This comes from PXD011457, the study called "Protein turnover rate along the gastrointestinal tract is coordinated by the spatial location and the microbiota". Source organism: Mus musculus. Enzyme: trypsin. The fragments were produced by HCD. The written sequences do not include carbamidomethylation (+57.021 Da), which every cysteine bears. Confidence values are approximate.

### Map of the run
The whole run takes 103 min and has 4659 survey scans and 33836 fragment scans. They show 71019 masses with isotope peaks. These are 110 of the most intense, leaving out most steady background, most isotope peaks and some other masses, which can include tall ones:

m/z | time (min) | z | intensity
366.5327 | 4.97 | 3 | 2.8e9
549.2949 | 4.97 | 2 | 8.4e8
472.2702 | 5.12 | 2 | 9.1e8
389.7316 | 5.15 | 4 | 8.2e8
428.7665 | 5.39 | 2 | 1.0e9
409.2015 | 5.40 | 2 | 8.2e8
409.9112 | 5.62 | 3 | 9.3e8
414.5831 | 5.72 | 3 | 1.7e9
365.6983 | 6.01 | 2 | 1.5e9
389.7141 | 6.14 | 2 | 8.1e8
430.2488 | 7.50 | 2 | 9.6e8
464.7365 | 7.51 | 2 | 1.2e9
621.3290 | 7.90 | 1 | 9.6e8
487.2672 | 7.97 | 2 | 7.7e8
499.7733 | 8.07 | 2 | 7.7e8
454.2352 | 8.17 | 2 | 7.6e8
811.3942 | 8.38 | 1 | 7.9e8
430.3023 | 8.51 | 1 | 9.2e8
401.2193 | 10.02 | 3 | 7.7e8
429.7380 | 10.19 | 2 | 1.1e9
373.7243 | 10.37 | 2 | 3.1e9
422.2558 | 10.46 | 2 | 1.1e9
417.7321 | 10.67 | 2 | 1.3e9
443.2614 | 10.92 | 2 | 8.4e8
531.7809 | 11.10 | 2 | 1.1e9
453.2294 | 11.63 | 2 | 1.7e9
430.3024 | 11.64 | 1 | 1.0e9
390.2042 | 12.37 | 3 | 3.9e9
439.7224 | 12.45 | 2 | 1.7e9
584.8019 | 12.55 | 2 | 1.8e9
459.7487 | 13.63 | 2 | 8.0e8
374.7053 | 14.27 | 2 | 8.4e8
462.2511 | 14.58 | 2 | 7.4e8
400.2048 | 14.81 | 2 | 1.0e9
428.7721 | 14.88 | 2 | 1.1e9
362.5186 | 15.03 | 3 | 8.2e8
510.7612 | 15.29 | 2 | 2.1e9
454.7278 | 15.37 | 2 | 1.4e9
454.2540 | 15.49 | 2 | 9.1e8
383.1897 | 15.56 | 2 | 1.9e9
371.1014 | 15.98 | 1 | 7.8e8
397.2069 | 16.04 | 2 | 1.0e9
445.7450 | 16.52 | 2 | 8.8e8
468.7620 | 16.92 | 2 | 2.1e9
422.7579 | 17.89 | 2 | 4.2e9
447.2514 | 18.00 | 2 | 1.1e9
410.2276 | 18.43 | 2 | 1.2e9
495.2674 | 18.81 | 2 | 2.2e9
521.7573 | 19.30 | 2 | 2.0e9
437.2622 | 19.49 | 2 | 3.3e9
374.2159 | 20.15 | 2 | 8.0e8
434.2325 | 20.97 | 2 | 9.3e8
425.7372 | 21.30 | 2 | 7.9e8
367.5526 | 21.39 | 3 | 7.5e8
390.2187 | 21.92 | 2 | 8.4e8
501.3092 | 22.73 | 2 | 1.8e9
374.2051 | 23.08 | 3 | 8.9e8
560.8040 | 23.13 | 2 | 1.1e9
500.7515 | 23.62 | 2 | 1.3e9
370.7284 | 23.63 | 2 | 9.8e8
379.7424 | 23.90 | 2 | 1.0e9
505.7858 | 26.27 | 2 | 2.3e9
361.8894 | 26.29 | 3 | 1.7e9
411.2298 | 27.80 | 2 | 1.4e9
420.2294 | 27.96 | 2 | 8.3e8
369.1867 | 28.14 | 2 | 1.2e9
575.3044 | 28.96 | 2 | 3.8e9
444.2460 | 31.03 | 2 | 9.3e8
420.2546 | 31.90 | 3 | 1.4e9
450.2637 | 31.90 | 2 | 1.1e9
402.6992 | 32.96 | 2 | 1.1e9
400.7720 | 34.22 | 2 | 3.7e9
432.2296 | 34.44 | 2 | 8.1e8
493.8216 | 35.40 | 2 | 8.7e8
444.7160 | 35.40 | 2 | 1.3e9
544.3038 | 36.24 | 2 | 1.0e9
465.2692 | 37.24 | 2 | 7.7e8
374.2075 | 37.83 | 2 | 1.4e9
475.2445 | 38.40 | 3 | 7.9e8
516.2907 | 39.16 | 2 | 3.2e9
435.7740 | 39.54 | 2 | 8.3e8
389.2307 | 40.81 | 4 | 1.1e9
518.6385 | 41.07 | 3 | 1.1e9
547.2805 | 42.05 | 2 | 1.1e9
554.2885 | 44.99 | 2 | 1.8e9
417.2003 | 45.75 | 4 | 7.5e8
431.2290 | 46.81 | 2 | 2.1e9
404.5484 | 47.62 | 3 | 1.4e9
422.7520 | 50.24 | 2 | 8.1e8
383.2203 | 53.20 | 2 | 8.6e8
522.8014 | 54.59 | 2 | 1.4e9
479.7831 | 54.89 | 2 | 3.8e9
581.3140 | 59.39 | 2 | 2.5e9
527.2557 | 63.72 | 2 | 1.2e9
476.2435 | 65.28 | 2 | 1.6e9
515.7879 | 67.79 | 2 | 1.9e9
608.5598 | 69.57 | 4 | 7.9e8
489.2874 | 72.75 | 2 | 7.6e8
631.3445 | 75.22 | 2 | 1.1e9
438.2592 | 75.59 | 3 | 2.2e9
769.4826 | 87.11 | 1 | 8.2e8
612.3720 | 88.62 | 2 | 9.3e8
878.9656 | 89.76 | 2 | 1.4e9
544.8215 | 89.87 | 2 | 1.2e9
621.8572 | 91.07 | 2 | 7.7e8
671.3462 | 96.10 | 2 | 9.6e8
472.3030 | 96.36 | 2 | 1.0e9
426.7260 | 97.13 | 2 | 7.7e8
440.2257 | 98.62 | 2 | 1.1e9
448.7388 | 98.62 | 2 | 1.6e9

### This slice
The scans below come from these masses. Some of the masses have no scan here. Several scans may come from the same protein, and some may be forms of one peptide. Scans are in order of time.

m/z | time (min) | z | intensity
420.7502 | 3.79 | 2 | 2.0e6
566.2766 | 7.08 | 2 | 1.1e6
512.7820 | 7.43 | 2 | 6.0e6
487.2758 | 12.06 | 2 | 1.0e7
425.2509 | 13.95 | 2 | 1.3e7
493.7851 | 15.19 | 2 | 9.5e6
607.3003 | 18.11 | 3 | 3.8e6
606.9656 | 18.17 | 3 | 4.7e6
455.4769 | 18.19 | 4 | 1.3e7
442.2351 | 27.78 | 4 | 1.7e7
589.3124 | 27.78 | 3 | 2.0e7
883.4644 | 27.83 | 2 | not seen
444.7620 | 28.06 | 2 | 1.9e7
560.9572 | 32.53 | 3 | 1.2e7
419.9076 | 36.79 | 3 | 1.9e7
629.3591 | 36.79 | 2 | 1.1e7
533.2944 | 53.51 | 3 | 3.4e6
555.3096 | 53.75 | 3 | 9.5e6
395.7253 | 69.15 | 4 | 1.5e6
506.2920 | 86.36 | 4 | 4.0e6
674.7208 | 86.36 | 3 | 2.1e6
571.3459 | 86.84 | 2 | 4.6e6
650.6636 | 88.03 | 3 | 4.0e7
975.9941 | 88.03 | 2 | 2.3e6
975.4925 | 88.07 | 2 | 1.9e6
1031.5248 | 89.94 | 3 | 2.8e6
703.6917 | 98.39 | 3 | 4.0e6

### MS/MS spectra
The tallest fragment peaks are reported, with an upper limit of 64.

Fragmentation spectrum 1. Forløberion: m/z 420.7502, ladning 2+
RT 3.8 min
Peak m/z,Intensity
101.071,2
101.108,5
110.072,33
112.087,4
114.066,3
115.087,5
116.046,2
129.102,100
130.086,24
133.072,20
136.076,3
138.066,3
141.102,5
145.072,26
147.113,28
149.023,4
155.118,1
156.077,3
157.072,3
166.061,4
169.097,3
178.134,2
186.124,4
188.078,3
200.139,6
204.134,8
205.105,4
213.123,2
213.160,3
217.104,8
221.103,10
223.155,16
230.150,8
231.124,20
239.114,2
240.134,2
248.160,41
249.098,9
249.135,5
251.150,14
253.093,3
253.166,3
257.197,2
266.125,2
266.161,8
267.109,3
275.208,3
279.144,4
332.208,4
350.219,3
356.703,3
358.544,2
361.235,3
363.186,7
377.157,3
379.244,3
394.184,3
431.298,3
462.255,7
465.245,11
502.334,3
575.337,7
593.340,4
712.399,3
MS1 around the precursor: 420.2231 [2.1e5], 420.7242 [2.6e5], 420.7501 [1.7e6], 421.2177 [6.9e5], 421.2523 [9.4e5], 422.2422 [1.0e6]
Suggested sequence: KHIVDTK
Assignment confidence: 99%
Source protein: cGMP-dependent protein kinase 2 (Prkg2, Q61410)
Identified fragments:
m/z 129.10: y(1)-H2O+
m/z 248.16: y(2)+
m/z 110.07: imm H
m/z 147.11: y(1)+
m/z 130.09: y(1)-NH3+
m/z 465.25: internal HIVD
m/z 266.16: b(2)+
m/z 230.15: y(2)-H2O+
m/z 575.34: y(5)+
m/z 462.26: y(4)+
m/z 363.19: y(3)+
m/z 101.11: a(1)+
m/z 249.14: b(2)-NH3+
m/z 593.34: b(5)+
m/z 356.70: y(6)++
m/z 712.40: y(6)+
m/z 379.24: b(3)+
m/z 361.24: b(3)-H2O+
m/z 350.22: internal HIV

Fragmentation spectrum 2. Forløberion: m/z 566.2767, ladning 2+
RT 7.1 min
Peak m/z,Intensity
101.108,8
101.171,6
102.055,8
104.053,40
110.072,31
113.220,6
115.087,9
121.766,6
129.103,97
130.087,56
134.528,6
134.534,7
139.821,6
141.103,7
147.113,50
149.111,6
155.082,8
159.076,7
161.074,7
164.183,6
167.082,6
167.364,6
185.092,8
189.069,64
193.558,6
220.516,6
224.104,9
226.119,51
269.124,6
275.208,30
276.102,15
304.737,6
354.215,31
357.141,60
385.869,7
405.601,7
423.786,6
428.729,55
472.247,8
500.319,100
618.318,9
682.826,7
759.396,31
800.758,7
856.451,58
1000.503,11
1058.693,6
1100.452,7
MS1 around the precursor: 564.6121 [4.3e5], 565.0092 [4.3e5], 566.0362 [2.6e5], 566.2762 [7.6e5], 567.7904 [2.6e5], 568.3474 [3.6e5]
Suggested sequence: MGSPGSDPQKK
Assignment confidence: 99%
Source protein: NHS-like protein 3 (Nhsl3, A2A7S8)
Identified fragments:
m/z 500.32: y(4)+
m/z 129.10: y(1)-H2O+
m/z 189.07: b(2)+
m/z 357.14: internal PGSD
m/z 856.45: y(8)+
m/z 130.09: y(1)-NH3+
m/z 428.73: y(8)++
m/z 226.12: internal PQ
m/z 147.11: y(1)+
m/z 104.05: imm M
m/z 759.40: y(7)+
m/z 354.22: internal PQK
m/z 275.21: y(2)+
m/z 276.10: b(3)+
m/z 1000.50: y(10)+
m/z 155.08: internal PG
m/z 101.11: imm K
m/z 472.25: y(9)++
m/z 185.09: internal SP
m/z 161.07: a(2)+
m/z 167.08: internal SP-H2O

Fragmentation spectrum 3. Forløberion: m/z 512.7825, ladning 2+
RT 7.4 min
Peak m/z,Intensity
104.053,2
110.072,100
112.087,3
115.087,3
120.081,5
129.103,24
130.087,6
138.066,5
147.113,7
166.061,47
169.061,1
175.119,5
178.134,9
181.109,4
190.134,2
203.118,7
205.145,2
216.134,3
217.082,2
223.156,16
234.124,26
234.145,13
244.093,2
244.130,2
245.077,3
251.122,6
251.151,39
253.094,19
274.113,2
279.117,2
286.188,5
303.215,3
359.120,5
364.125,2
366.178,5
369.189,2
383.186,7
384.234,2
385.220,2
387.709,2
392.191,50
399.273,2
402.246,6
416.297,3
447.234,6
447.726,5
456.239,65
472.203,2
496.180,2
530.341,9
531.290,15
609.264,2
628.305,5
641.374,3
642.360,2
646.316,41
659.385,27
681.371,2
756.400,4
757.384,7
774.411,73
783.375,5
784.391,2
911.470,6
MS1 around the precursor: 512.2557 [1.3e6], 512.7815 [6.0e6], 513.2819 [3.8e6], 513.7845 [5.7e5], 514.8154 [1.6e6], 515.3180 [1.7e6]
Suggested sequence: IHDENLRK
Assignment confidence: 99%
Source protein: Luc7-like protein 3 (Luc7l3, Q5SUF2)
Identified fragments:
m/z 110.07: imm H
m/z 774.41: y(6)+
m/z 456.24: y(7)++
m/z 251.15: b(2)+
m/z 659.39: y(5)+
m/z 129.10: y(1)-H2O+
m/z 253.09: internal HD
m/z 223.16: a(2)+
m/z 530.34: y(4)+
m/z 757.38: y(6)-NH3+
m/z 147.11: y(1)+
m/z 130.09: y(1)-NH3+
m/z 911.47: y(7)+
m/z 447.23: y(7)-H2O++
m/z 359.12: internal DEN
m/z 366.18: b(3)+
m/z 447.73: y(7)-NH3++
m/z 286.19: y(2)-NH3+
m/z 756.40: y(6)-H2O+
m/z 303.22: y(2)+
m/z 641.37: y(5)-H2O+
m/z 245.08: internal DE
m/z 416.30: y(3)+
m/z 112.09: imm R-NH3
m/z 217.08: internal DE-CO
m/z 642.36: y(5)-NH3+
m/z 496.18: internal HDEN
m/z 399.27: y(3)-NH3+
m/z 609.26: b(5)+
m/z 244.09: internal EN
m/z 384.23: internal NLR
m/z 387.71: y(6)++
m/z 472.20: internal DENL

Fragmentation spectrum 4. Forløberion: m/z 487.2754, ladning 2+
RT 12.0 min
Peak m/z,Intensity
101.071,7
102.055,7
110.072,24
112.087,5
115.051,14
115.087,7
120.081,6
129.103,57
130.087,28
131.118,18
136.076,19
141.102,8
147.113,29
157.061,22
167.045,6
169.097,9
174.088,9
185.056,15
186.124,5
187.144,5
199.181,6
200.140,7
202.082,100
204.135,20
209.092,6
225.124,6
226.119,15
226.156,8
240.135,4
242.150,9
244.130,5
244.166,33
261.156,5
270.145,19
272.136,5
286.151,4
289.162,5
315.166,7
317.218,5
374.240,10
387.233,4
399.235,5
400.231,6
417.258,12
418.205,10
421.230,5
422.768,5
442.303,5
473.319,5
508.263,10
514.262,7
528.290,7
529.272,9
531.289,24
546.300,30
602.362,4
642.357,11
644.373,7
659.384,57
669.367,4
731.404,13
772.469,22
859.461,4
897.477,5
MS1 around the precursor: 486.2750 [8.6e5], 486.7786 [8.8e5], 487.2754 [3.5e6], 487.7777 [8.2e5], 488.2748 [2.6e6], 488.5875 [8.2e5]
Suggested sequence: SNILERNK
Assignment confidence: 99%
Source protein: Macrophage-capping protein (Capg, P24452)
Identified fragments:
m/z 202.08: b(2)+
m/z 129.10: y(1)-H2O+
m/z 659.38: y(5)+
m/z 546.30: y(4)+
m/z 147.11: y(1)+
m/z 130.09: y(1)-NH3+
m/z 772.47: y(6)+
m/z 185.06: b(2)-NH3+
m/z 417.26: y(3)+
m/z 642.36: y(5)-NH3+
m/z 529.27: y(4)-NH3+
m/z 174.09: a(2)+
m/z 102.06: imm E
m/z 315.17: b(3)+
m/z 528.29: y(4)-H2O+
m/z 400.23: y(3)-NH3+
m/z 244.13: y(2)-NH3+
m/z 399.24: internal LER
m/z 112.09: imm R-NH3
m/z 261.16: y(2)+
m/z 286.15: internal ER

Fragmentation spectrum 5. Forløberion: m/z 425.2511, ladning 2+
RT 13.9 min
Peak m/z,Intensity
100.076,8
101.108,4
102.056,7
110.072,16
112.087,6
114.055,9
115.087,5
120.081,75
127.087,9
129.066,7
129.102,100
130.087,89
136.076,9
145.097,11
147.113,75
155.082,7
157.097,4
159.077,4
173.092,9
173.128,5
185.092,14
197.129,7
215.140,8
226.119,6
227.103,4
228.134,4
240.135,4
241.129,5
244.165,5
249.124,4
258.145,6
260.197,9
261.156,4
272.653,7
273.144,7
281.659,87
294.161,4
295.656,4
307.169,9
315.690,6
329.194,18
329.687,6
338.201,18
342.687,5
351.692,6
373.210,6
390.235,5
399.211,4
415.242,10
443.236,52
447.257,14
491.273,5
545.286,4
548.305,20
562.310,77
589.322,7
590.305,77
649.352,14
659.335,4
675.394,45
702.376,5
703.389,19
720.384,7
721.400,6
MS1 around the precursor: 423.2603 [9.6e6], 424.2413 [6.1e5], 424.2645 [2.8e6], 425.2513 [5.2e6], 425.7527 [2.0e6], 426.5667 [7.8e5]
Suggested sequence: ATRNFLK
Assignment confidence: 90%
Source protein: Gasdermin-E (Gsdme, Q9Z2D3)
Identified fragments:
m/z 129.10: y(1)-H2O+
m/z 130.09: y(1)-NH3+
m/z 562.31: a(5)+
m/z 590.31: b(5)+
m/z 147.11: y(1)+
m/z 120.08: imm F
m/z 443.24: b(4)+
m/z 675.39: a(6)+
m/z 703.39: b(6)+
m/z 329.19: b(3)+
m/z 145.10: a(2)+
m/z 415.24: a(4)+
m/z 260.20: y(2)+
m/z 173.09: b(2)+
m/z 155.08: b(2)-H2O+
m/z 112.09: imm R-NH3
m/z 390.24: y(3)-NH3+
m/z 261.16: y(4)++
m/z 101.11: imm K
m/z 295.66: b(5)++

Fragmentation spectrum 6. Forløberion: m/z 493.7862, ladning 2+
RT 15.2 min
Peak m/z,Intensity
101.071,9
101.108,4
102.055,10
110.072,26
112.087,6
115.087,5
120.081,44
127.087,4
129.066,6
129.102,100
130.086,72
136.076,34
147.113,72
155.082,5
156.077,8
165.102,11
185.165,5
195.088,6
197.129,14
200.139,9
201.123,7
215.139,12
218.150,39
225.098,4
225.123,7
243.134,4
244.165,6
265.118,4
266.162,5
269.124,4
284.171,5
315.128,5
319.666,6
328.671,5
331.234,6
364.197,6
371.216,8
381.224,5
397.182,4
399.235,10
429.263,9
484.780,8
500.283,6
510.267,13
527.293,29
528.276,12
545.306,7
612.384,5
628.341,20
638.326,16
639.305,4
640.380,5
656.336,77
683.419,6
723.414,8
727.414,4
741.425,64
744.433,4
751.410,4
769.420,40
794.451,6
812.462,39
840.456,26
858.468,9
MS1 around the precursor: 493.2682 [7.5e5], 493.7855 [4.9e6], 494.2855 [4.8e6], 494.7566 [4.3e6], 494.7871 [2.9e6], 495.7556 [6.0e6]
Suggested sequence: ELREQLAK
Assignment confidence: 99%
Source protein: cGMP-dependent protein kinase 2 (Prkg2, Q61410)
Identified fragments:
m/z 129.10: y(1)-H2O+
m/z 656.34: b(5)+
m/z 147.11: y(1)+
m/z 130.09: y(1)-NH3+
m/z 741.43: a(6)+
m/z 769.42: b(6)+
m/z 218.15: y(2)+
m/z 812.46: a(7)+
m/z 527.29: internal LREQ
m/z 840.46: b(7)+
m/z 628.34: a(5)+
m/z 638.33: b(5)-H2O+
m/z 510.27: b(4)-H2O+
m/z 215.14: a(2)+
m/z 528.28: b(4)+
m/z 102.06: a(1)+
m/z 399.24: b(3)+
m/z 101.07: imm Q
m/z 200.14: y(2)-H2O+
m/z 429.26: y(7)++
m/z 484.78: prec-H2O++
m/z 201.12: y(2)-NH3+
m/z 225.12: b(2)-H2O+
m/z 319.67: b(5)-H2O++
m/z 500.28: a(4)+
m/z 112.09: imm R-NH3
m/z 331.23: y(3)+
m/z 328.67: b(5)++
m/z 381.22: b(3)-H2O+
m/z 101.11: imm K
m/z 727.41: y(6)-NH3+
m/z 751.41: b(6)-H2O+
m/z 639.31: b(5)-NH3+
m/z 243.13: b(2)+
m/z 744.43: y(6)+

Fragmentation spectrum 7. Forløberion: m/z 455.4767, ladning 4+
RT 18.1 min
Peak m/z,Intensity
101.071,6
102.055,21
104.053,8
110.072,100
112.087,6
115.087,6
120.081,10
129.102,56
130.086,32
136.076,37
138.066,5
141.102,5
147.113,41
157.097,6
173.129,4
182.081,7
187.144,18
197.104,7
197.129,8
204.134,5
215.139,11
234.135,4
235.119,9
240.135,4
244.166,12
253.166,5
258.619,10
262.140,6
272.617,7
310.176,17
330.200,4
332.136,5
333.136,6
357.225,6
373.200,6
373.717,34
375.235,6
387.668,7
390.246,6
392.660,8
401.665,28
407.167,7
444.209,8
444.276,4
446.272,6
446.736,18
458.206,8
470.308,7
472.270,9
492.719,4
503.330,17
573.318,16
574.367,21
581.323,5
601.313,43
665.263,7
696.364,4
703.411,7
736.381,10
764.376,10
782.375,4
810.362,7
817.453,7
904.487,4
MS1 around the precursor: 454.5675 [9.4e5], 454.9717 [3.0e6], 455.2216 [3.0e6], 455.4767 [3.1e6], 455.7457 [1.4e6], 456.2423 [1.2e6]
Suggested sequence: HPDGHSGNLSNEALRSK
Assignment confidence: 99%
Source protein: cGMP-dependent protein kinase 2 (Prkg2, Q61410)
Identified fragments:
m/z 110.07: imm H
m/z 129.10: y(1)-H2O+
m/z 147.11: y(1)+
m/z 130.09: y(1)-NH3+
m/z 401.67: b(8)++
m/z 574.37: y(5)+
m/z 102.06: imm E
m/z 503.33: y(4)+
m/z 235.12: b(2)+
m/z 392.66: b(8)-H2O++
m/z 458.21: b(9)++
m/z 444.21: internal LSNE
m/z 182.08: b(5)+++
m/z 817.45: y(7)+
m/z 272.62: b(5)++
m/z 703.41: y(6)+
m/z 407.17: b(4)+
m/z 112.09: imm R-NH3
m/z 357.23: internal LRS
m/z 390.25: y(3)+
m/z 332.14: b(3)-H2O+
m/z 492.72: b(10)-H2O++
m/z 904.49: y(8)+

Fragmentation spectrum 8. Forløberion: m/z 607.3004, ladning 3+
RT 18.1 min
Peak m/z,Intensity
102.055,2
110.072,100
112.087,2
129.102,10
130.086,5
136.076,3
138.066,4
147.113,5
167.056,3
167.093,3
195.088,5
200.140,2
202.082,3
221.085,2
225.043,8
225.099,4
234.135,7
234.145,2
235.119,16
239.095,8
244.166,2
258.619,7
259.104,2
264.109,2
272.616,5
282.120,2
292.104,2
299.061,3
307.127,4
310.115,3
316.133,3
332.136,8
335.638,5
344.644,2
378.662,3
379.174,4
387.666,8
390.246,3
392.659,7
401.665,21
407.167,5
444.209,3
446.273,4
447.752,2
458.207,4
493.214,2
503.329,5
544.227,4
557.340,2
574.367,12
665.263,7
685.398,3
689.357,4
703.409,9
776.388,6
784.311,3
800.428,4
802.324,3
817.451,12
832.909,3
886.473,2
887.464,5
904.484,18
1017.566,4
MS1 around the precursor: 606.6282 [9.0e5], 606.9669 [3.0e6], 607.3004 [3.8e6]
Suggested sequence: HPDGHSGNLSNEALRSK at M+1
Assignment confidence: 99%
Source protein: cGMP-dependent protein kinase 2 (Prkg2, Q61410)
Identified fragments:
m/z 110.07: imm H
m/z 401.67: b(8)++
m/z 904.48: y(8)+
m/z 235.12: b(2)+
m/z 817.45: y(7)+
m/z 574.37: y(5)+
m/z 129.10: y(1)-H2O+
m/z 703.41: y(6)+
m/z 332.14: b(3)-H2O+
m/z 392.66: b(8)-H2O++
m/z 272.62: b(5)++
m/z 130.09: y(1)-NH3+
m/z 335.64: b(7)-H2O++
m/z 407.17: b(4)+
m/z 887.46: y(8)-NH3+
m/z 195.09: internal GH
m/z 147.11: y(1)+
m/z 503.33: y(4)+
m/z 458.21: b(9)++
m/z 379.17: a(4)+
m/z 225.10: internal HS
m/z 544.23: b(5)+
m/z 307.13: b(6)-H2O++
m/z 1017.57: y(9)+
m/z 800.43: y(7)-NH3+
m/z 167.09: internal GH-CO
m/z 685.40: y(6)-H2O+
m/z 444.21: internal LSNE
m/z 802.32: b(8)+
m/z 784.31: b(8)-H2O+
m/z 832.91: y(16)-NH3++
m/z 316.13: b(6)++
m/z 390.25: y(3)+
m/z 310.12: internal DGH
m/z 202.08: internal SN
m/z 282.12: internal GHS
m/z 886.47: y(8)-H2O+
m/z 259.10: internal SGN
m/z 234.15: y(2)+
m/z 344.64: b(7)++
m/z 493.21: b(10)-NH3++
m/z 102.06: imm E
m/z 264.11: internal GHS-H2O
m/z 557.34: y(5)-NH3+
m/z 112.09: imm R-NH3

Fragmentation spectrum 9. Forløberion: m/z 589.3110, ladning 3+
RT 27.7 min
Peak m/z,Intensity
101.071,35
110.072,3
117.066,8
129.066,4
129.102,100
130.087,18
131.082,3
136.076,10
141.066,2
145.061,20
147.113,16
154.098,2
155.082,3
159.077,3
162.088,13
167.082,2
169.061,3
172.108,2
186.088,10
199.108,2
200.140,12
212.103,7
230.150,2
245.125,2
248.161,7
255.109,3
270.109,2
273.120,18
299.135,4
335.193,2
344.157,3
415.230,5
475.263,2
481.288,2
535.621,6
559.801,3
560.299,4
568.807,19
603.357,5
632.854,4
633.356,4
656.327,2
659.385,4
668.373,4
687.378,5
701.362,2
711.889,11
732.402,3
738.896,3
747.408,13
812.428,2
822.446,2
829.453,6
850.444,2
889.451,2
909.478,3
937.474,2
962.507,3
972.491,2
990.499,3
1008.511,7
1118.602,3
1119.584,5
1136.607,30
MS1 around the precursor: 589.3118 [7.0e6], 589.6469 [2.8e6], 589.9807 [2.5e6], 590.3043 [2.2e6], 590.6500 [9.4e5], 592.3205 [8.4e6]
Suggested sequence: SGQASAKPNLRFSSSTK
Assignment confidence: 99%
Source protein: Peroxisomal bifunctional enzyme (Ehhadh, Q9DBM2)
Identified fragments:
m/z 129.10: y(1)-H2O+
m/z 101.07: imm Q
m/z 1136.61: y(10)+
m/z 145.06: b(2)+
m/z 568.81: y(10)++
m/z 130.09: y(1)-NH3+
m/z 273.12: b(3)+
m/z 147.11: y(1)+
m/z 747.41: y(14)++
m/z 200.14: internal AK
m/z 711.89: y(13)++
m/z 186.09: internal GQ
m/z 117.07: a(2)+
m/z 212.10: internal PN
m/z 248.16: y(2)+
m/z 1119.58: y(10)-NH3+
m/z 633.36: y(11)++ isotope
m/z 632.85: y(11)++
m/z 668.37: y(12)++
m/z 560.30: y(10)-NH3++
m/z 344.16: b(4)+
m/z 559.80: y(10)-H2O++
m/z 159.08: internal AS
m/z 131.08: internal AS-CO
m/z 255.11: b(3)-H2O+
m/z 1118.60: y(10)-H2O+
m/z 738.90: y(14)-NH3++
m/z 937.47: b(10)-NH3+
m/z 141.07: internal AS-H2O
m/z 481.29: internal PNLR
m/z 335.19: y(3)+
m/z 230.15: y(2)-H2O+
m/z 245.13: a(3)+
m/z 812.43: y(7)+
m/z 656.33: y(6)+

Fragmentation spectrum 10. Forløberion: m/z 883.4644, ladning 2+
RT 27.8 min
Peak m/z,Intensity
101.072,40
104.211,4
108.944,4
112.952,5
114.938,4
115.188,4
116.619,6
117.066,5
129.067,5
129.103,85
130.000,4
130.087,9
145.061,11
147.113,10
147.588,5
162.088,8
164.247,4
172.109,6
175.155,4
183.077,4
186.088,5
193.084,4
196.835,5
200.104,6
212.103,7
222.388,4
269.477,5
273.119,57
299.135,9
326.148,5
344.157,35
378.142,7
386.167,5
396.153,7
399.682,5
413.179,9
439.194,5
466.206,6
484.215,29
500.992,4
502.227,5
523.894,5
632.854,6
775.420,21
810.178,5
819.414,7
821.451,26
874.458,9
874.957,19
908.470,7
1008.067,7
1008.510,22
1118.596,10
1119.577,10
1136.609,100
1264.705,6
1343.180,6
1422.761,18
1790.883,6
The same neutral mass as scan 9, in a different charge state and at about the same time. The peaks in common include that scan's b(2)+, b(3)+, b(4)+, y(1)+, y(10)+ and y(11)++.
Suggested sequence: SGQASAKPNLRFSSSTK
Assignment confidence: 90%
Source protein: Peroxisomal bifunctional enzyme (Ehhadh, Q9DBM2)
Identified fragments:
m/z 1136.61: y(10)+
m/z 129.10: y(1)-H2O+
m/z 273.12: b(3)+
m/z 101.07: imm Q
m/z 344.16: b(4)+
m/z 484.22: b(6)-H2O+
m/z 874.96: prec-NH3++
m/z 1422.76: y(13)+
m/z 145.06: b(2)+
m/z 147.11: y(1)+
m/z 1118.60: y(10)-H2O+
m/z 1119.58: y(10)-NH3+
m/z 130.09: y(1)-NH3+
m/z 874.46: prec-H2O++
m/z 413.18: b(5)-H2O+
m/z 212.10: internal PN
m/z 632.85: y(11)++
m/z 1264.71: y(11)+
m/z 172.11: internal QA-CO
m/z 200.10: internal QA
m/z 326.15: b(4)-H2O+
m/z 502.23: b(6)+
m/z 186.09: internal GQ
m/z 117.07: a(2)+

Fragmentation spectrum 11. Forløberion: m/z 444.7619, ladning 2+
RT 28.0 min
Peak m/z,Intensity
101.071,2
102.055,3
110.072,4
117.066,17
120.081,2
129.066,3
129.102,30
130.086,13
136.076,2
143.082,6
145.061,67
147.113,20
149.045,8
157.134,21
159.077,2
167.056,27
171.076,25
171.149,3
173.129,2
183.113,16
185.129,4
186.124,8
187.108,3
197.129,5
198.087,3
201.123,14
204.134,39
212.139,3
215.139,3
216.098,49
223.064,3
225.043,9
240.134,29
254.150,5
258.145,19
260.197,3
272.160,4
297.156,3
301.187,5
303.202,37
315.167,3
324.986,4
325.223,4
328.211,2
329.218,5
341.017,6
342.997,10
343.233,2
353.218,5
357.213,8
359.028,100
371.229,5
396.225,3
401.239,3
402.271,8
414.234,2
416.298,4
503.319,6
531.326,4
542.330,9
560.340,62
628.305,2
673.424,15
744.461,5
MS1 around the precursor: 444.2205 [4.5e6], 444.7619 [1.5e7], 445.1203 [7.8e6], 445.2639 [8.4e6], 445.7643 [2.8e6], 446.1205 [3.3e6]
Suggested sequence: SGAIGTVVGK
Assignment confidence: 99%
Source protein: Gasdermin-E (Gsdme, Q9Z2D3)
Identified fragments:
m/z 145.06: b(2)+
m/z 560.34: y(6)+
m/z 216.10: b(3)+
m/z 204.13: y(2)+
m/z 303.20: y(3)+
m/z 129.10: y(1)-H2O+
m/z 240.13: internal GTV-H2O
m/z 157.13: internal AI-CO
m/z 147.11: y(1)+
m/z 258.15: internal GTV
m/z 117.07: a(2)+
m/z 183.11: internal TV-H2O
m/z 673.42: y(7)+
m/z 201.12: internal TV
m/z 130.09: y(1)-NH3+
m/z 542.33: y(6)-H2O+
m/z 357.21: internal GTVV
m/z 186.12: y(2)-H2O+
m/z 402.27: y(4)+
m/z 503.32: y(5)+
m/z 371.23: internal IGTV
m/z 744.46: y(8)+
m/z 185.13: internal AI
m/z 272.16: y(6)-NH3++
m/z 129.07: internal GA
m/z 187.11: y(2)-NH3+
m/z 198.09: b(3)-H2O+
m/z 101.07: internal GA-CO
m/z 328.21: y(7)-H2O++
m/z 173.13: internal TV-CO
m/z 159.08: internal GT

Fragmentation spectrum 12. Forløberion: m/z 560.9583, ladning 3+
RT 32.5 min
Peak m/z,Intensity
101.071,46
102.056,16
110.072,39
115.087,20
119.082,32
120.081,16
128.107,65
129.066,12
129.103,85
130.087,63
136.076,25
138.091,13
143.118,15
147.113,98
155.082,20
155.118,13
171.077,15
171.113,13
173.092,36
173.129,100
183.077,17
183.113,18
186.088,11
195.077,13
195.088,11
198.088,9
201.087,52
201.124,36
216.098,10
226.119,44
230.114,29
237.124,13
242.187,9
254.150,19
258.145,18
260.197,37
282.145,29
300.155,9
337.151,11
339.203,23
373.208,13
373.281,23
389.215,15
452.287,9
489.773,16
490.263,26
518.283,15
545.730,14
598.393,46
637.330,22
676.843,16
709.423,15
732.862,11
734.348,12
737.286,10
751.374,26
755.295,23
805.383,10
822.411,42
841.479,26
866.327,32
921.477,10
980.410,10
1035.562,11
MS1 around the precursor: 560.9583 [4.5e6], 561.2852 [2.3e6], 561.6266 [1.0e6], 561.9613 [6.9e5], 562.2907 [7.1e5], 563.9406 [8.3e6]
Suggested sequence: VTQSTEGHDQPQLIK
Assignment confidence: 99%
Source protein: cGMP-dependent protein kinase 2 (Prkg2, Q61410)
Identified fragments:
m/z 173.13: a(2)+
m/z 147.11: y(1)+
m/z 129.10: y(1)-H2O+
m/z 130.09: y(1)-NH3+
m/z 598.39: y(5)+
m/z 101.07: imm Q
m/z 110.07: imm H
m/z 260.20: y(2)+
m/z 201.12: b(2)+
m/z 841.48: y(7)+
m/z 339.20: internal PQL
m/z 373.28: y(3)+
m/z 183.11: b(2)-H2O+
m/z 489.77: y(8)++
m/z 102.06: imm E
m/z 676.84: y(12)++
m/z 709.42: y(6)-NH3+
m/z 518.28: y(9)++
m/z 1035.56: y(9)+
m/z 452.29: internal PQLI
m/z 242.19: y(2)-H2O+

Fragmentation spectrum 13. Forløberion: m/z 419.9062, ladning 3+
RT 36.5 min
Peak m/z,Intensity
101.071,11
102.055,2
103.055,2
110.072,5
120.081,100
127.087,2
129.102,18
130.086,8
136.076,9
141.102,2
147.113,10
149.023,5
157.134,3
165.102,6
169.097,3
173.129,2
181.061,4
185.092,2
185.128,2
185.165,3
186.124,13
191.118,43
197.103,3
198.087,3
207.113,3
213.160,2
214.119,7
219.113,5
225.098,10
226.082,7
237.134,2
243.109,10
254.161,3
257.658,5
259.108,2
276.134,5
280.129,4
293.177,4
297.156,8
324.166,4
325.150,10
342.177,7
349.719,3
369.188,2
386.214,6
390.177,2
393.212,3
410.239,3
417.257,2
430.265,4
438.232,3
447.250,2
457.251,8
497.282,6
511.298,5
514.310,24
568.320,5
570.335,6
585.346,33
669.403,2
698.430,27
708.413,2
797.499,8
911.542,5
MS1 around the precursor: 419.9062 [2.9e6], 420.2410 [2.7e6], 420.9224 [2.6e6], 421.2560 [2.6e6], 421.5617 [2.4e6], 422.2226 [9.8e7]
Suggested sequence: AFQNVIAPRNK
Assignment confidence: 99%
Source protein: N-acetylglucosamine-6-sulfatase (Gns, Q8BFR4)
Identified fragments:
m/z 120.08: imm F
m/z 191.12: a(2)+
m/z 585.35: y(5)+
m/z 698.43: y(6)+
m/z 514.31: y(4)+
m/z 129.10: y(1)-H2O+
m/z 186.12: internal NV-CO
m/z 101.07: imm Q
m/z 243.11: internal QN
m/z 147.11: y(1)+
m/z 797.50: y(7)+
m/z 130.09: y(1)-NH3+
m/z 342.18: internal QNV
m/z 214.12: internal NV
m/z 497.28: y(4)-NH3+
m/z 219.11: b(2)+
m/z 276.13: internal FQ
m/z 911.54: y(8)+
m/z 257.66: y(4)++
m/z 568.32: y(5)-NH3+
m/z 293.18: y(5)++
m/z 185.17: internal VI-CO
m/z 169.10: internal AP
m/z 157.13: internal IA-CO
m/z 254.16: internal PR
m/z 349.72: y(6)++
m/z 141.10: internal AP-CO
m/z 213.16: internal VI
m/z 185.13: internal IA
m/z 390.18: internal FQN
m/z 417.26: y(3)+

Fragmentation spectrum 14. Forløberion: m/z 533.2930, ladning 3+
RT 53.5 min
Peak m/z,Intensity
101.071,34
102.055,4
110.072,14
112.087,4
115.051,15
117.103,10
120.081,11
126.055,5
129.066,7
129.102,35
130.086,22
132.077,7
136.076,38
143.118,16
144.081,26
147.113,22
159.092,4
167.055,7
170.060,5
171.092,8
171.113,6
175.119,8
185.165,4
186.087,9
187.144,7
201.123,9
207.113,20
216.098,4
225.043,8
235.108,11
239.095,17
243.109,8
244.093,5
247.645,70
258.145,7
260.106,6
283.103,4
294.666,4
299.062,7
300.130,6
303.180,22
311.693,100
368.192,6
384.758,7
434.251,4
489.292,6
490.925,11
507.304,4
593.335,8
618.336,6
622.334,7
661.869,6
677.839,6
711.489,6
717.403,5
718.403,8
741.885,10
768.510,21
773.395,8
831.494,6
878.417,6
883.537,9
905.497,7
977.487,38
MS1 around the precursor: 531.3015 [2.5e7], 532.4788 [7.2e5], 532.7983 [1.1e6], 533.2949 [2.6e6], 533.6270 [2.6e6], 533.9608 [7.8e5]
Suggested sequence: GGQGISSQDGPLRVVK
Assignment confidence: 99%
Source protein: Gasdermin-E (Gsdme, Q9Z2D3)
Identified fragments:
m/z 129.10: y(1)-H2O+
m/z 101.07: imm Q
m/z 147.11: y(1)+
m/z 130.09: y(1)-NH3+
m/z 768.51: y(7)+
m/z 115.05: b(2)+
m/z 883.54: y(8)+
m/z 243.11: b(3)+
m/z 593.34: y(11)++
m/z 384.76: y(7)++
m/z 711.49: y(6)+
m/z 300.13: b(4)+
m/z 112.09: imm R-NH3
m/z 283.10: b(4)-NH3+

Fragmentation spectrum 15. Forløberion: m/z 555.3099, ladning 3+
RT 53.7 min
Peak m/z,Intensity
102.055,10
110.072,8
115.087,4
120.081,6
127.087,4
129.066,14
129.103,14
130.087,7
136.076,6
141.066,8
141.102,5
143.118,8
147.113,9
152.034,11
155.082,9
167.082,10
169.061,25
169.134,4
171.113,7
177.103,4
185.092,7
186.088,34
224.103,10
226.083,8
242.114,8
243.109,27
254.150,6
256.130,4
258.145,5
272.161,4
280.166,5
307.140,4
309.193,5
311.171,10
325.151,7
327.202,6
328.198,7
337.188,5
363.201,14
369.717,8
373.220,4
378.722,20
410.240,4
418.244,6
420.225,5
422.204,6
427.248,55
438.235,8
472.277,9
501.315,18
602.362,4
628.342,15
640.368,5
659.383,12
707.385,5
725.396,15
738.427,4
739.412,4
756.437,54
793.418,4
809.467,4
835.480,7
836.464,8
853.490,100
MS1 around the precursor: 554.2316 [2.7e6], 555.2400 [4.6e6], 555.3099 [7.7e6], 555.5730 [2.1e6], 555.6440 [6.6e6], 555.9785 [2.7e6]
Suggested sequence: GQGLTGPSLPPGTPTRK
Assignment confidence: 99%
Source protein: Peroxisomal bifunctional enzyme (Ehhadh, Q9DBM2)
Identified fragments:
m/z 853.49: y(8)+
m/z 427.25: y(8)++
m/z 756.44: y(7)+
m/z 186.09: b(2)+
m/z 243.11: b(3)+
m/z 169.06: b(2)-NH3+
m/z 378.72: y(7)++
m/z 501.32: y(4)+
m/z 129.10: y(1)-H2O+
m/z 659.38: y(6)+
m/z 167.08: internal PS-H2O
m/z 224.10: internal GPS-H2O
m/z 155.08: internal GP
m/z 147.11: y(1)+
m/z 369.72: y(7)-H2O++
m/z 242.11: internal GPS
m/z 143.12: internal GL-CO
m/z 226.08: b(3)-NH3+
m/z 836.46: y(8)-NH3+
m/z 835.48: y(8)-H2O+
m/z 130.09: y(1)-NH3+
m/z 185.09: internal PS
m/z 171.11: internal GL
m/z 418.24: y(8)-H2O++
m/z 254.15: internal GLT-H2O
m/z 738.43: y(7)-H2O+
m/z 127.09: internal GP-CO
m/z 272.16: internal GLT
m/z 256.13: internal TGP
m/z 602.36: y(5)+
m/z 739.41: y(7)-NH3+
m/z 793.42: b(9)-H2O+

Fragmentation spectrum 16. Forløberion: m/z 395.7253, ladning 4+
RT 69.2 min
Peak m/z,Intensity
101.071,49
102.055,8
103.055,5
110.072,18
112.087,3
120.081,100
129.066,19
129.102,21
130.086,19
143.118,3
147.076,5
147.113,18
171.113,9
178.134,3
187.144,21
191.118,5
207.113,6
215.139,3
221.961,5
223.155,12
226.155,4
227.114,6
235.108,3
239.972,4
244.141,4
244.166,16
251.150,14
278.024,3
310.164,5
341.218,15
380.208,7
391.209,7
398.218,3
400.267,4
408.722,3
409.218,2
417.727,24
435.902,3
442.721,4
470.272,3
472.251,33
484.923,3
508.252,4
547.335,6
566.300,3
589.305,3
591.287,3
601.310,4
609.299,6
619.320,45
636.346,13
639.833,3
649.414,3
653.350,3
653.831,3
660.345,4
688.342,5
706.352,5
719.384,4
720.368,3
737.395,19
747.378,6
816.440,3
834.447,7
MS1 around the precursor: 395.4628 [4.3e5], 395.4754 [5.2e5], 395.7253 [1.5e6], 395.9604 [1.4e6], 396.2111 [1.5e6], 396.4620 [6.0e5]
Suggested sequence: HLFENSRLLQPPK at M+1
Assignment confidence: 99%
Source protein: Outer mitochondrial transmembrane helix translocase (Atad1, Q9D5T0)
Identified fragments:
m/z 120.08: imm F
m/z 101.07: imm Q
m/z 129.10: y(1)-H2O+
m/z 130.09: y(1)-NH3+
m/z 147.11: y(1)+
m/z 110.07: imm H
m/z 244.17: y(2)+
m/z 341.22: y(3)+
m/z 251.15: b(2)+
m/z 223.16: a(2)+
m/z 171.11: y(3)++
m/z 102.06: imm E
m/z 380.21: b(3)-H2O+
m/z 226.16: y(2)-H2O+
m/z 442.72: b(7)++
m/z 398.22: b(3)+
m/z 112.09: imm R-NH3

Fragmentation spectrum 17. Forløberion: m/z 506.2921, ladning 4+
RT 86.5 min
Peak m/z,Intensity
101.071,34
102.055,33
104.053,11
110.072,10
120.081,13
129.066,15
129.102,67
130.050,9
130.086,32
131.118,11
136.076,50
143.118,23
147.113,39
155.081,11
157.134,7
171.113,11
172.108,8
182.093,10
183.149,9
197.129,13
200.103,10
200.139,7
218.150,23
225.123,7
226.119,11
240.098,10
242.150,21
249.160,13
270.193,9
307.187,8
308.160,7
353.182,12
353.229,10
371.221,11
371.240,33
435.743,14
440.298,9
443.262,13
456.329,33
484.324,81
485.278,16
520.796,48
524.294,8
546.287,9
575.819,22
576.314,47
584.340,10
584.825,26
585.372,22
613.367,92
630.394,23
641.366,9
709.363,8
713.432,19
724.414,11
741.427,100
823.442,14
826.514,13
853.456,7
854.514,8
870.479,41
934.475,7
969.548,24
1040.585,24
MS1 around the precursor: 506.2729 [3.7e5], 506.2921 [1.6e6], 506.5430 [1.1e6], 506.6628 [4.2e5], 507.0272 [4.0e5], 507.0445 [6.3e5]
Suggested sequence: RLTLEQLQAVEARAPQAK
Assignment confidence: 99%
Source protein: U8 snoRNA-decapping enzyme (Nudt16, Q6P3D0)
Identified fragments:
m/z 741.43: b(6)+
m/z 613.37: b(5)+
m/z 484.32: b(4)+
m/z 129.10: y(1)-H2O+
m/z 520.80: y(10)++
m/z 576.31: y(11)-NH3++
m/z 870.48: y(8)+
m/z 147.11: y(1)+
m/z 101.07: imm Q
m/z 102.06: imm E
m/z 456.33: a(4)+
m/z 371.24: b(3)+
m/z 130.09: y(1)-NH3+
m/z 584.83: y(11)++
m/z 1040.59: y(10)+
m/z 969.55: y(9)+
m/z 218.15: y(2)+
m/z 143.12: internal AV-CO
m/z 575.82: y(11)-H2O++
m/z 585.37: a(5)+
m/z 242.15: internal QL
m/z 713.43: a(6)+
m/z 485.28: y(9)++
m/z 435.74: y(8)++
m/z 826.51: a(7)+
m/z 443.26: y(4)+
m/z 171.11: internal AV
m/z 371.22: b(6)++
m/z 724.41: y(7)-NH3+
m/z 226.12: internal PQ
m/z 200.10: internal QA
m/z 353.23: b(3)-H2O+
m/z 641.37: b(11)++
m/z 270.19: b(2)+
m/z 172.11: internal QA-CO
m/z 854.51: b(7)+
m/z 307.19: b(5)++
m/z 853.46: y(8)-NH3+
m/z 200.14: y(2)-H2O+

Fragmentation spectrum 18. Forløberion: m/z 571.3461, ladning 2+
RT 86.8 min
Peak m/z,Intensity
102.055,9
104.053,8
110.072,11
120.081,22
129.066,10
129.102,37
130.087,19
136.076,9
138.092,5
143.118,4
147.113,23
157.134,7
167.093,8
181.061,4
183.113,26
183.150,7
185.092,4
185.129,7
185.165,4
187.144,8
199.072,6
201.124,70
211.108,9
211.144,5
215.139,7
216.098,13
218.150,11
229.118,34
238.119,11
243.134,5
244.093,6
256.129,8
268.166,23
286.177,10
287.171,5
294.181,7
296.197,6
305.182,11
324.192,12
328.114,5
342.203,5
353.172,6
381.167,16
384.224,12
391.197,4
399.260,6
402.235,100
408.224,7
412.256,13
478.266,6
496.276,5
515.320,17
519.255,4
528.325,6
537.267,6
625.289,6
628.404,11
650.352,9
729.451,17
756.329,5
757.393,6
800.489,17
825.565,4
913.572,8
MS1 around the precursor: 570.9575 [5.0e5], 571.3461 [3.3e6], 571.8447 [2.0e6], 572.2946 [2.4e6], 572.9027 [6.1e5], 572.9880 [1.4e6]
Suggested sequence: EVIATLLPSAK
Assignment confidence: 99%
Source protein: Motile sperm domain-containing protein 1 (Mospd1, Q8VEL0)
Identified fragments:
m/z 402.24: y(4)+
m/z 201.12: a(2)+
m/z 129.10: y(1)-H2O+
m/z 229.12: b(2)+
m/z 147.11: y(1)+
m/z 268.17: internal IAT-H2O
m/z 130.09: y(1)-NH3+
m/z 515.32: y(5)+
m/z 729.45: y(7)+
m/z 800.49: y(8)+
m/z 384.22: y(4)-H2O+
m/z 324.19: b(3)-H2O+
m/z 218.15: y(2)+
m/z 238.12: internal PSA-H2O
m/z 305.18: y(3)+
m/z 628.40: y(6)+
m/z 286.18: internal IAT
m/z 211.11: b(2)-H2O+
m/z 102.06: a(1)+
m/z 913.57: y(9)+
m/z 256.13: internal PSA
m/z 187.14: internal TL-CO
m/z 157.13: internal IA-CO
m/z 183.15: internal LP-CO
m/z 185.13: internal IA
m/z 215.14: internal TL
m/z 399.26: internal IATL
m/z 342.20: b(3)+
m/z 211.14: internal LP
m/z 287.17: y(3)-H2O+
m/z 496.28: b(5)-H2O+
m/z 185.09: internal PS

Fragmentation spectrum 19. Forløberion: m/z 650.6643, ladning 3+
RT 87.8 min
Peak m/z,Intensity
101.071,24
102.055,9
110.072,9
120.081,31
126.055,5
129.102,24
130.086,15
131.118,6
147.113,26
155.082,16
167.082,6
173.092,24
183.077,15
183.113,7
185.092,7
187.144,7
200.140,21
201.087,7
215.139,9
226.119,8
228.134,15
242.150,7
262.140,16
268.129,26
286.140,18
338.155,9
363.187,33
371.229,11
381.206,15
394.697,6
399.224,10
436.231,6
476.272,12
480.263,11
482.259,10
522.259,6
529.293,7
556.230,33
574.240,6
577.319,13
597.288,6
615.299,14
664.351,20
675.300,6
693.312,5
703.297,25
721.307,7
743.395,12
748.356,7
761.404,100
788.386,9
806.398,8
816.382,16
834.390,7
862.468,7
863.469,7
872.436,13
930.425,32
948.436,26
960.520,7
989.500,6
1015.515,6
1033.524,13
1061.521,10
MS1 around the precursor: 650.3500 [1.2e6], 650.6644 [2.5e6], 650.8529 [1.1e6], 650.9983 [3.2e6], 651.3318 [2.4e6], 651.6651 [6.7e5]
Suggested sequence: EAGCRFINLQPSTLTDK
Assignment confidence: 99%
Source protein: Outer mitochondrial transmembrane helix translocase (Atad1, Q9D5T0)
Identified fragments:
m/z 761.40: y(7)+
m/z 363.19: y(3)+
m/z 556.23: b(5)-H2O+
m/z 930.43: b(8)-H2O+
m/z 120.08: imm F
m/z 268.13: internal PST-H2O
m/z 948.44: b(8)+
m/z 147.11: y(1)+
m/z 703.30: b(6)-H2O+
m/z 129.10: y(1)-H2O+
m/z 101.07: imm Q
m/z 173.09: a(2)+
m/z 200.14: internal IN-CO
m/z 664.35: y(6)+
m/z 286.14: internal PST
m/z 262.14: y(2)+
m/z 816.38: b(7)-H2O+
m/z 381.21: y(7)++
m/z 130.09: y(1)-NH3+
m/z 228.13: internal IN
m/z 183.08: b(2)-H2O+
m/z 615.30: internal PSTLTD
m/z 577.32: y(5)+
m/z 872.44: y(8)-NH3+
m/z 1033.52: a(9)+
m/z 743.40: y(7)-H2O+
m/z 476.27: y(4)+
m/z 1061.52: b(9)+
m/z 399.22: internal PSTL
m/z 215.14: internal TL
m/z 102.06: a(1)+
m/z 226.12: internal QP
m/z 806.40: a(7)+
m/z 721.31: b(6)+
m/z 185.09: internal PS
m/z 834.39: b(7)+
m/z 187.14: internal TL-CO
m/z 242.15: internal LQ
m/z 201.09: b(2)+
m/z 167.08: internal PS-H2O
m/z 522.26: b(9)-H2O++
m/z 436.23: y(8)-H2O++
m/z 574.24: b(5)+
m/z 693.31: a(6)+

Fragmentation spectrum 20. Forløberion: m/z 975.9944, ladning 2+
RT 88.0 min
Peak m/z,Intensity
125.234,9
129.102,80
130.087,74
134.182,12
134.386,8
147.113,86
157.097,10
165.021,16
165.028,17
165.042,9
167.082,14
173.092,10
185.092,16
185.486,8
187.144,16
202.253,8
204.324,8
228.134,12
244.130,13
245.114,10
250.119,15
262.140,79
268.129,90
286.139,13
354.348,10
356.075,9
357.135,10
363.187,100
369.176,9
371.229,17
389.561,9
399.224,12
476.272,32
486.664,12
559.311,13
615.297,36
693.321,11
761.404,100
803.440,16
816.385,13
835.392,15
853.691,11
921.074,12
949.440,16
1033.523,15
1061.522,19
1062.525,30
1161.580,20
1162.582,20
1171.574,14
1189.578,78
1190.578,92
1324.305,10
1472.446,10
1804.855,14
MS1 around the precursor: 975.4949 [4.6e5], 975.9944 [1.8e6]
Suggested sequence: EAGCRFINLQPSTLTDK at M+1
Assignment confidence: 90%
Source protein: Outer mitochondrial transmembrane helix translocase (Atad1, Q9D5T0)
Identified fragments:
m/z 363.19: y(3)+
m/z 761.40: y(7)+
m/z 1190.58: b(10)+ isotope
m/z 268.13: internal PST-H2O
m/z 147.11: y(1)+
m/z 129.10: y(1)-H2O+
m/z 262.14: y(2)+
m/z 1189.58: b(10)+
m/z 130.09: y(1)-NH3+
m/z 615.30: internal PSTLTD
m/z 476.27: y(4)+
m/z 1062.53: b(9)+ isotope
m/z 1162.58: a(10)+ isotope
m/z 1161.58: a(10)+
m/z 1061.52: b(9)+
m/z 185.09: internal PS
m/z 1033.52: a(9)+
m/z 1171.57: b(10)-H2O+
m/z 167.08: internal PS-H2O
m/z 286.14: internal PST
m/z 816.39: b(7)-H2O+
m/z 244.13: y(2)-H2O+
m/z 559.31: y(5)-H2O+
m/z 228.13: internal IN
m/z 399.22: internal PSTL
m/z 157.10: internal PS-CO
m/z 173.09: a(2)+
m/z 245.11: y(2)-NH3+

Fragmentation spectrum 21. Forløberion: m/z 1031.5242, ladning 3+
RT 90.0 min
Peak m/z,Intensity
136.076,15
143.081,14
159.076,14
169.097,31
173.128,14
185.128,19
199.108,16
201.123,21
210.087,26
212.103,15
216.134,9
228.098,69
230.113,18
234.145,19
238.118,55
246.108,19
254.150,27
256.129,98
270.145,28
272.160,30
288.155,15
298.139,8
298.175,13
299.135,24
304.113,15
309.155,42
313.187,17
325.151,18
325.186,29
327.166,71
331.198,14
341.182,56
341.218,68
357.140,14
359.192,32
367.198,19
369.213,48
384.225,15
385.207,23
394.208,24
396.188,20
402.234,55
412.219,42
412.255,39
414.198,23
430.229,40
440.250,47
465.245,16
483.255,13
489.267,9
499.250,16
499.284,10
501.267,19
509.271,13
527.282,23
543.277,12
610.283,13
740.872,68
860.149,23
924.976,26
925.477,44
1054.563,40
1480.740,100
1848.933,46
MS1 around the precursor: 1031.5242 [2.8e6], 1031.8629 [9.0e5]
Suggested sequence: ASSLAASESPASALPTGIPEAEPRSPQSPASK at M+1
Assignment confidence: 90%
Source protein: NHS-like protein 3 (Nhsl3, A2A7S8)
Identified fragments:
m/z 1480.74: y(14)+
m/z 256.13: internal SPA
m/z 327.17: internal PASA
m/z 228.10: b(3)-H2O+
m/z 740.87: y(14)++
m/z 341.18: b(4)-H2O+
m/z 238.12: internal SPA-H2O
m/z 402.23: y(4)+
m/z 369.21: internal SALP
m/z 440.25: internal PASAL
m/z 1848.93: y(18)+
m/z 925.48: y(18)++ isotope
m/z 412.22: b(5)-H2O+
m/z 430.23: b(5)+
m/z 1054.56: y(10)+
m/z 359.19: b(4)+
m/z 272.16: internal SLA
m/z 254.15: internal SLA-H2O
m/z 924.98: y(18)++
m/z 385.21: y(4)-NH3+
m/z 246.11: b(3)+
m/z 234.15: y(2)+
m/z 501.27: b(6)+
m/z 230.11: internal AAS
m/z 212.10: internal AAS-H2O
m/z 304.11: internal SES
m/z 384.23: y(4)-H2O+
m/z 288.16: y(3)-NH3+
m/z 331.20: a(4)+
m/z 159.08: b(2)+
m/z 483.26: b(6)-H2O+
m/z 216.13: y(2)-H2O+
m/z 489.27: y(5)+
m/z 298.14: internal PEA

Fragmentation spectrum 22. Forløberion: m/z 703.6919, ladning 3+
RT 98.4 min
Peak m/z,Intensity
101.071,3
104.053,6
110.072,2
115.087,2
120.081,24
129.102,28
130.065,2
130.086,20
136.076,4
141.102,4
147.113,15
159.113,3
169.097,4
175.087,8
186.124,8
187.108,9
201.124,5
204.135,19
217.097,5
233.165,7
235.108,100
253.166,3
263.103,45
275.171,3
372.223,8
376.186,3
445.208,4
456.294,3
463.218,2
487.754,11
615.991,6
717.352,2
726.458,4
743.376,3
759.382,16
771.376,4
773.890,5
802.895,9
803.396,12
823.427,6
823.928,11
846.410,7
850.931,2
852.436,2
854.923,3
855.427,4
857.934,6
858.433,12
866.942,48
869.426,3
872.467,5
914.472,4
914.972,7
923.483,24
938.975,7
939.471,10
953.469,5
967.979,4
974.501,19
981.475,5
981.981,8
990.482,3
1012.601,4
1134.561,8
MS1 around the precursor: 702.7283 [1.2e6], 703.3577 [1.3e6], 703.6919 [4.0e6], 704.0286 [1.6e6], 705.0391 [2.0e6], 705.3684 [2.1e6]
Suggested sequence: DFISVLRGMDGTSRNSPAGK at M+1
Assignment confidence: 99%
Source protein: RRP15-like protein (Rrp15, Q9CYX7)
Identified fragments:
m/z 235.11: a(2)+
m/z 866.94: y(17)++
m/z 263.10: b(2)+
m/z 129.10: y(1)-H2O+
m/z 923.48: y(18)++
m/z 120.08: imm F
m/z 130.09: y(1)-NH3+
m/z 204.14: y(2)+
m/z 974.50: y(10)+
m/z 759.38: b(14)-H2O++
m/z 147.11: y(1)+
m/z 858.43: y(17)-NH3++
m/z 823.93: y(16)++ isotope
m/z 487.75: y(10)++
m/z 187.11: y(2)-NH3+
m/z 186.12: y(2)-H2O+
m/z 1134.56: b(10)+
m/z 372.22: y(4)+
m/z 981.98: b(19)++ isotope
m/z 914.97: y(18)-NH3++
m/z 615.99: y(18)+++
m/z 857.93: y(17)-H2O++
m/z 104.05: imm M
m/z 823.43: y(16)++
m/z 773.89: y(15)++
m/z 201.12: internal IS
m/z 981.48: b(19)++
m/z 914.47: y(18)-H2O++
m/z 169.10: internal PA
m/z 445.21: b(4)-H2O+
m/z 141.10: internal PA-CO
m/z 376.19: b(3)+
m/z 456.29: internal SVLR
m/z 275.17: y(3)+
m/z 717.35: y(14)++
m/z 463.22: b(4)+

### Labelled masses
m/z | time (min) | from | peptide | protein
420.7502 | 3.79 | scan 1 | KHIVDTK | Prkg2
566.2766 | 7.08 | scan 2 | MGSPGSDPQKK | Nhsl3
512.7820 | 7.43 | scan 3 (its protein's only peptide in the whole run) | IHDENLRK | Luc7l3 (rests on one peptide)
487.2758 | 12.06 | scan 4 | SNILERNK | Capg
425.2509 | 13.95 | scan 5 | ATRNFLK | Gsdme
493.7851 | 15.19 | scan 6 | ELREQLAK | Prkg2
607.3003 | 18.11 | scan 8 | HPDGHSGNLSNEALRSK at M+1 | Prkg2
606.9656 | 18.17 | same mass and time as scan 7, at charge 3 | HPDGHSGNLSNEALRSK | Prkg2
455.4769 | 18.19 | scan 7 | HPDGHSGNLSNEALRSK | Prkg2
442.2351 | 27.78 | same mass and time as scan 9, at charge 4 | SGQASAKPNLRFSSSTK | Ehhadh
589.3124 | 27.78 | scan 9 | SGQASAKPNLRFSSSTK | Ehhadh
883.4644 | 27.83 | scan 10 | SGQASAKPNLRFSSSTK | Ehhadh
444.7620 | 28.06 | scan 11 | SGAIGTVVGK | Gsdme
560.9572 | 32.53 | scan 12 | VTQSTEGHDQPQLIK | Prkg2
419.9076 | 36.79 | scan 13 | AFQNVIAPRNK | Gns
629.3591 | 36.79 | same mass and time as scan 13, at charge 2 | AFQNVIAPRNK | Gns
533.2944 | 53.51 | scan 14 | GGQGISSQDGPLRVVK | Gsdme
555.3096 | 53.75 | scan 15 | GQGLTGPSLPPGTPTRK | Ehhadh
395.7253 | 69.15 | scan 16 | HLFENSRLLQPPK at M+1 | Atad1
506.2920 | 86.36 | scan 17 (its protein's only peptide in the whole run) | RLTLEQLQAVEARAPQAK | Nudt16 (rests on one peptide)
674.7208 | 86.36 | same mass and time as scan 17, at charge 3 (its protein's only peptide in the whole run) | RLTLEQLQAVEARAPQAK | Nudt16 (rests on one peptide)
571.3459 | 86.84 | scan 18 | EVIATLLPSAK | Mospd1
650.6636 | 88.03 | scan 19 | EAGCRFINLQPSTLTDK | Atad1
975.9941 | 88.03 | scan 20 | EAGCRFINLQPSTLTDK at M+1 | Atad1
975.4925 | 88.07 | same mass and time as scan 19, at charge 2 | EAGCRFINLQPSTLTDK | Atad1
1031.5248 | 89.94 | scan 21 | ASSLAASESPASALPTGIPEAEPRSPQSPASK at M+1 | Nhsl3
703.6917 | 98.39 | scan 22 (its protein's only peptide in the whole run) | DFISVLRGMDGTSRNSPAGK at M+1 | Rrp15 (rests on one peptide)

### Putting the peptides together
- Scans 1, 6, 7, 8 and 12: 4 peptides of cGMP-dependent protein kinase 2 (Prkg2, Q61410). These scans cover residues 13-29, 53-60, 333-347 and 487-493 of its 762 residues.
- Scans 2 and 21: 2 peptides of NHS-like protein 3 (Nhsl3, A2A7S8). These scans cover residues 859-890 and 1001-1011 of its 1013 residues.
- Scans 5, 11 and 14: 3 peptides of Gasdermin-E (Gsdme, Q9Z2D3). These scans cover residues 5-11, 89-98 and 271-286 of its 512 residues.
- Scans 9, 10 and 15: 2 peptides of Peroxisomal bifunctional enzyme (Ehhadh, Q9DBM2). These scans cover residues 349-365 and 531-547 of its 718 residues.
- Scans 16, 19 and 20: 2 peptides of Outer mitochondrial transmembrane helix translocase (Atad1, Q9D5T0). These scans cover residues 115-127 and 149-165 of its 361 residues.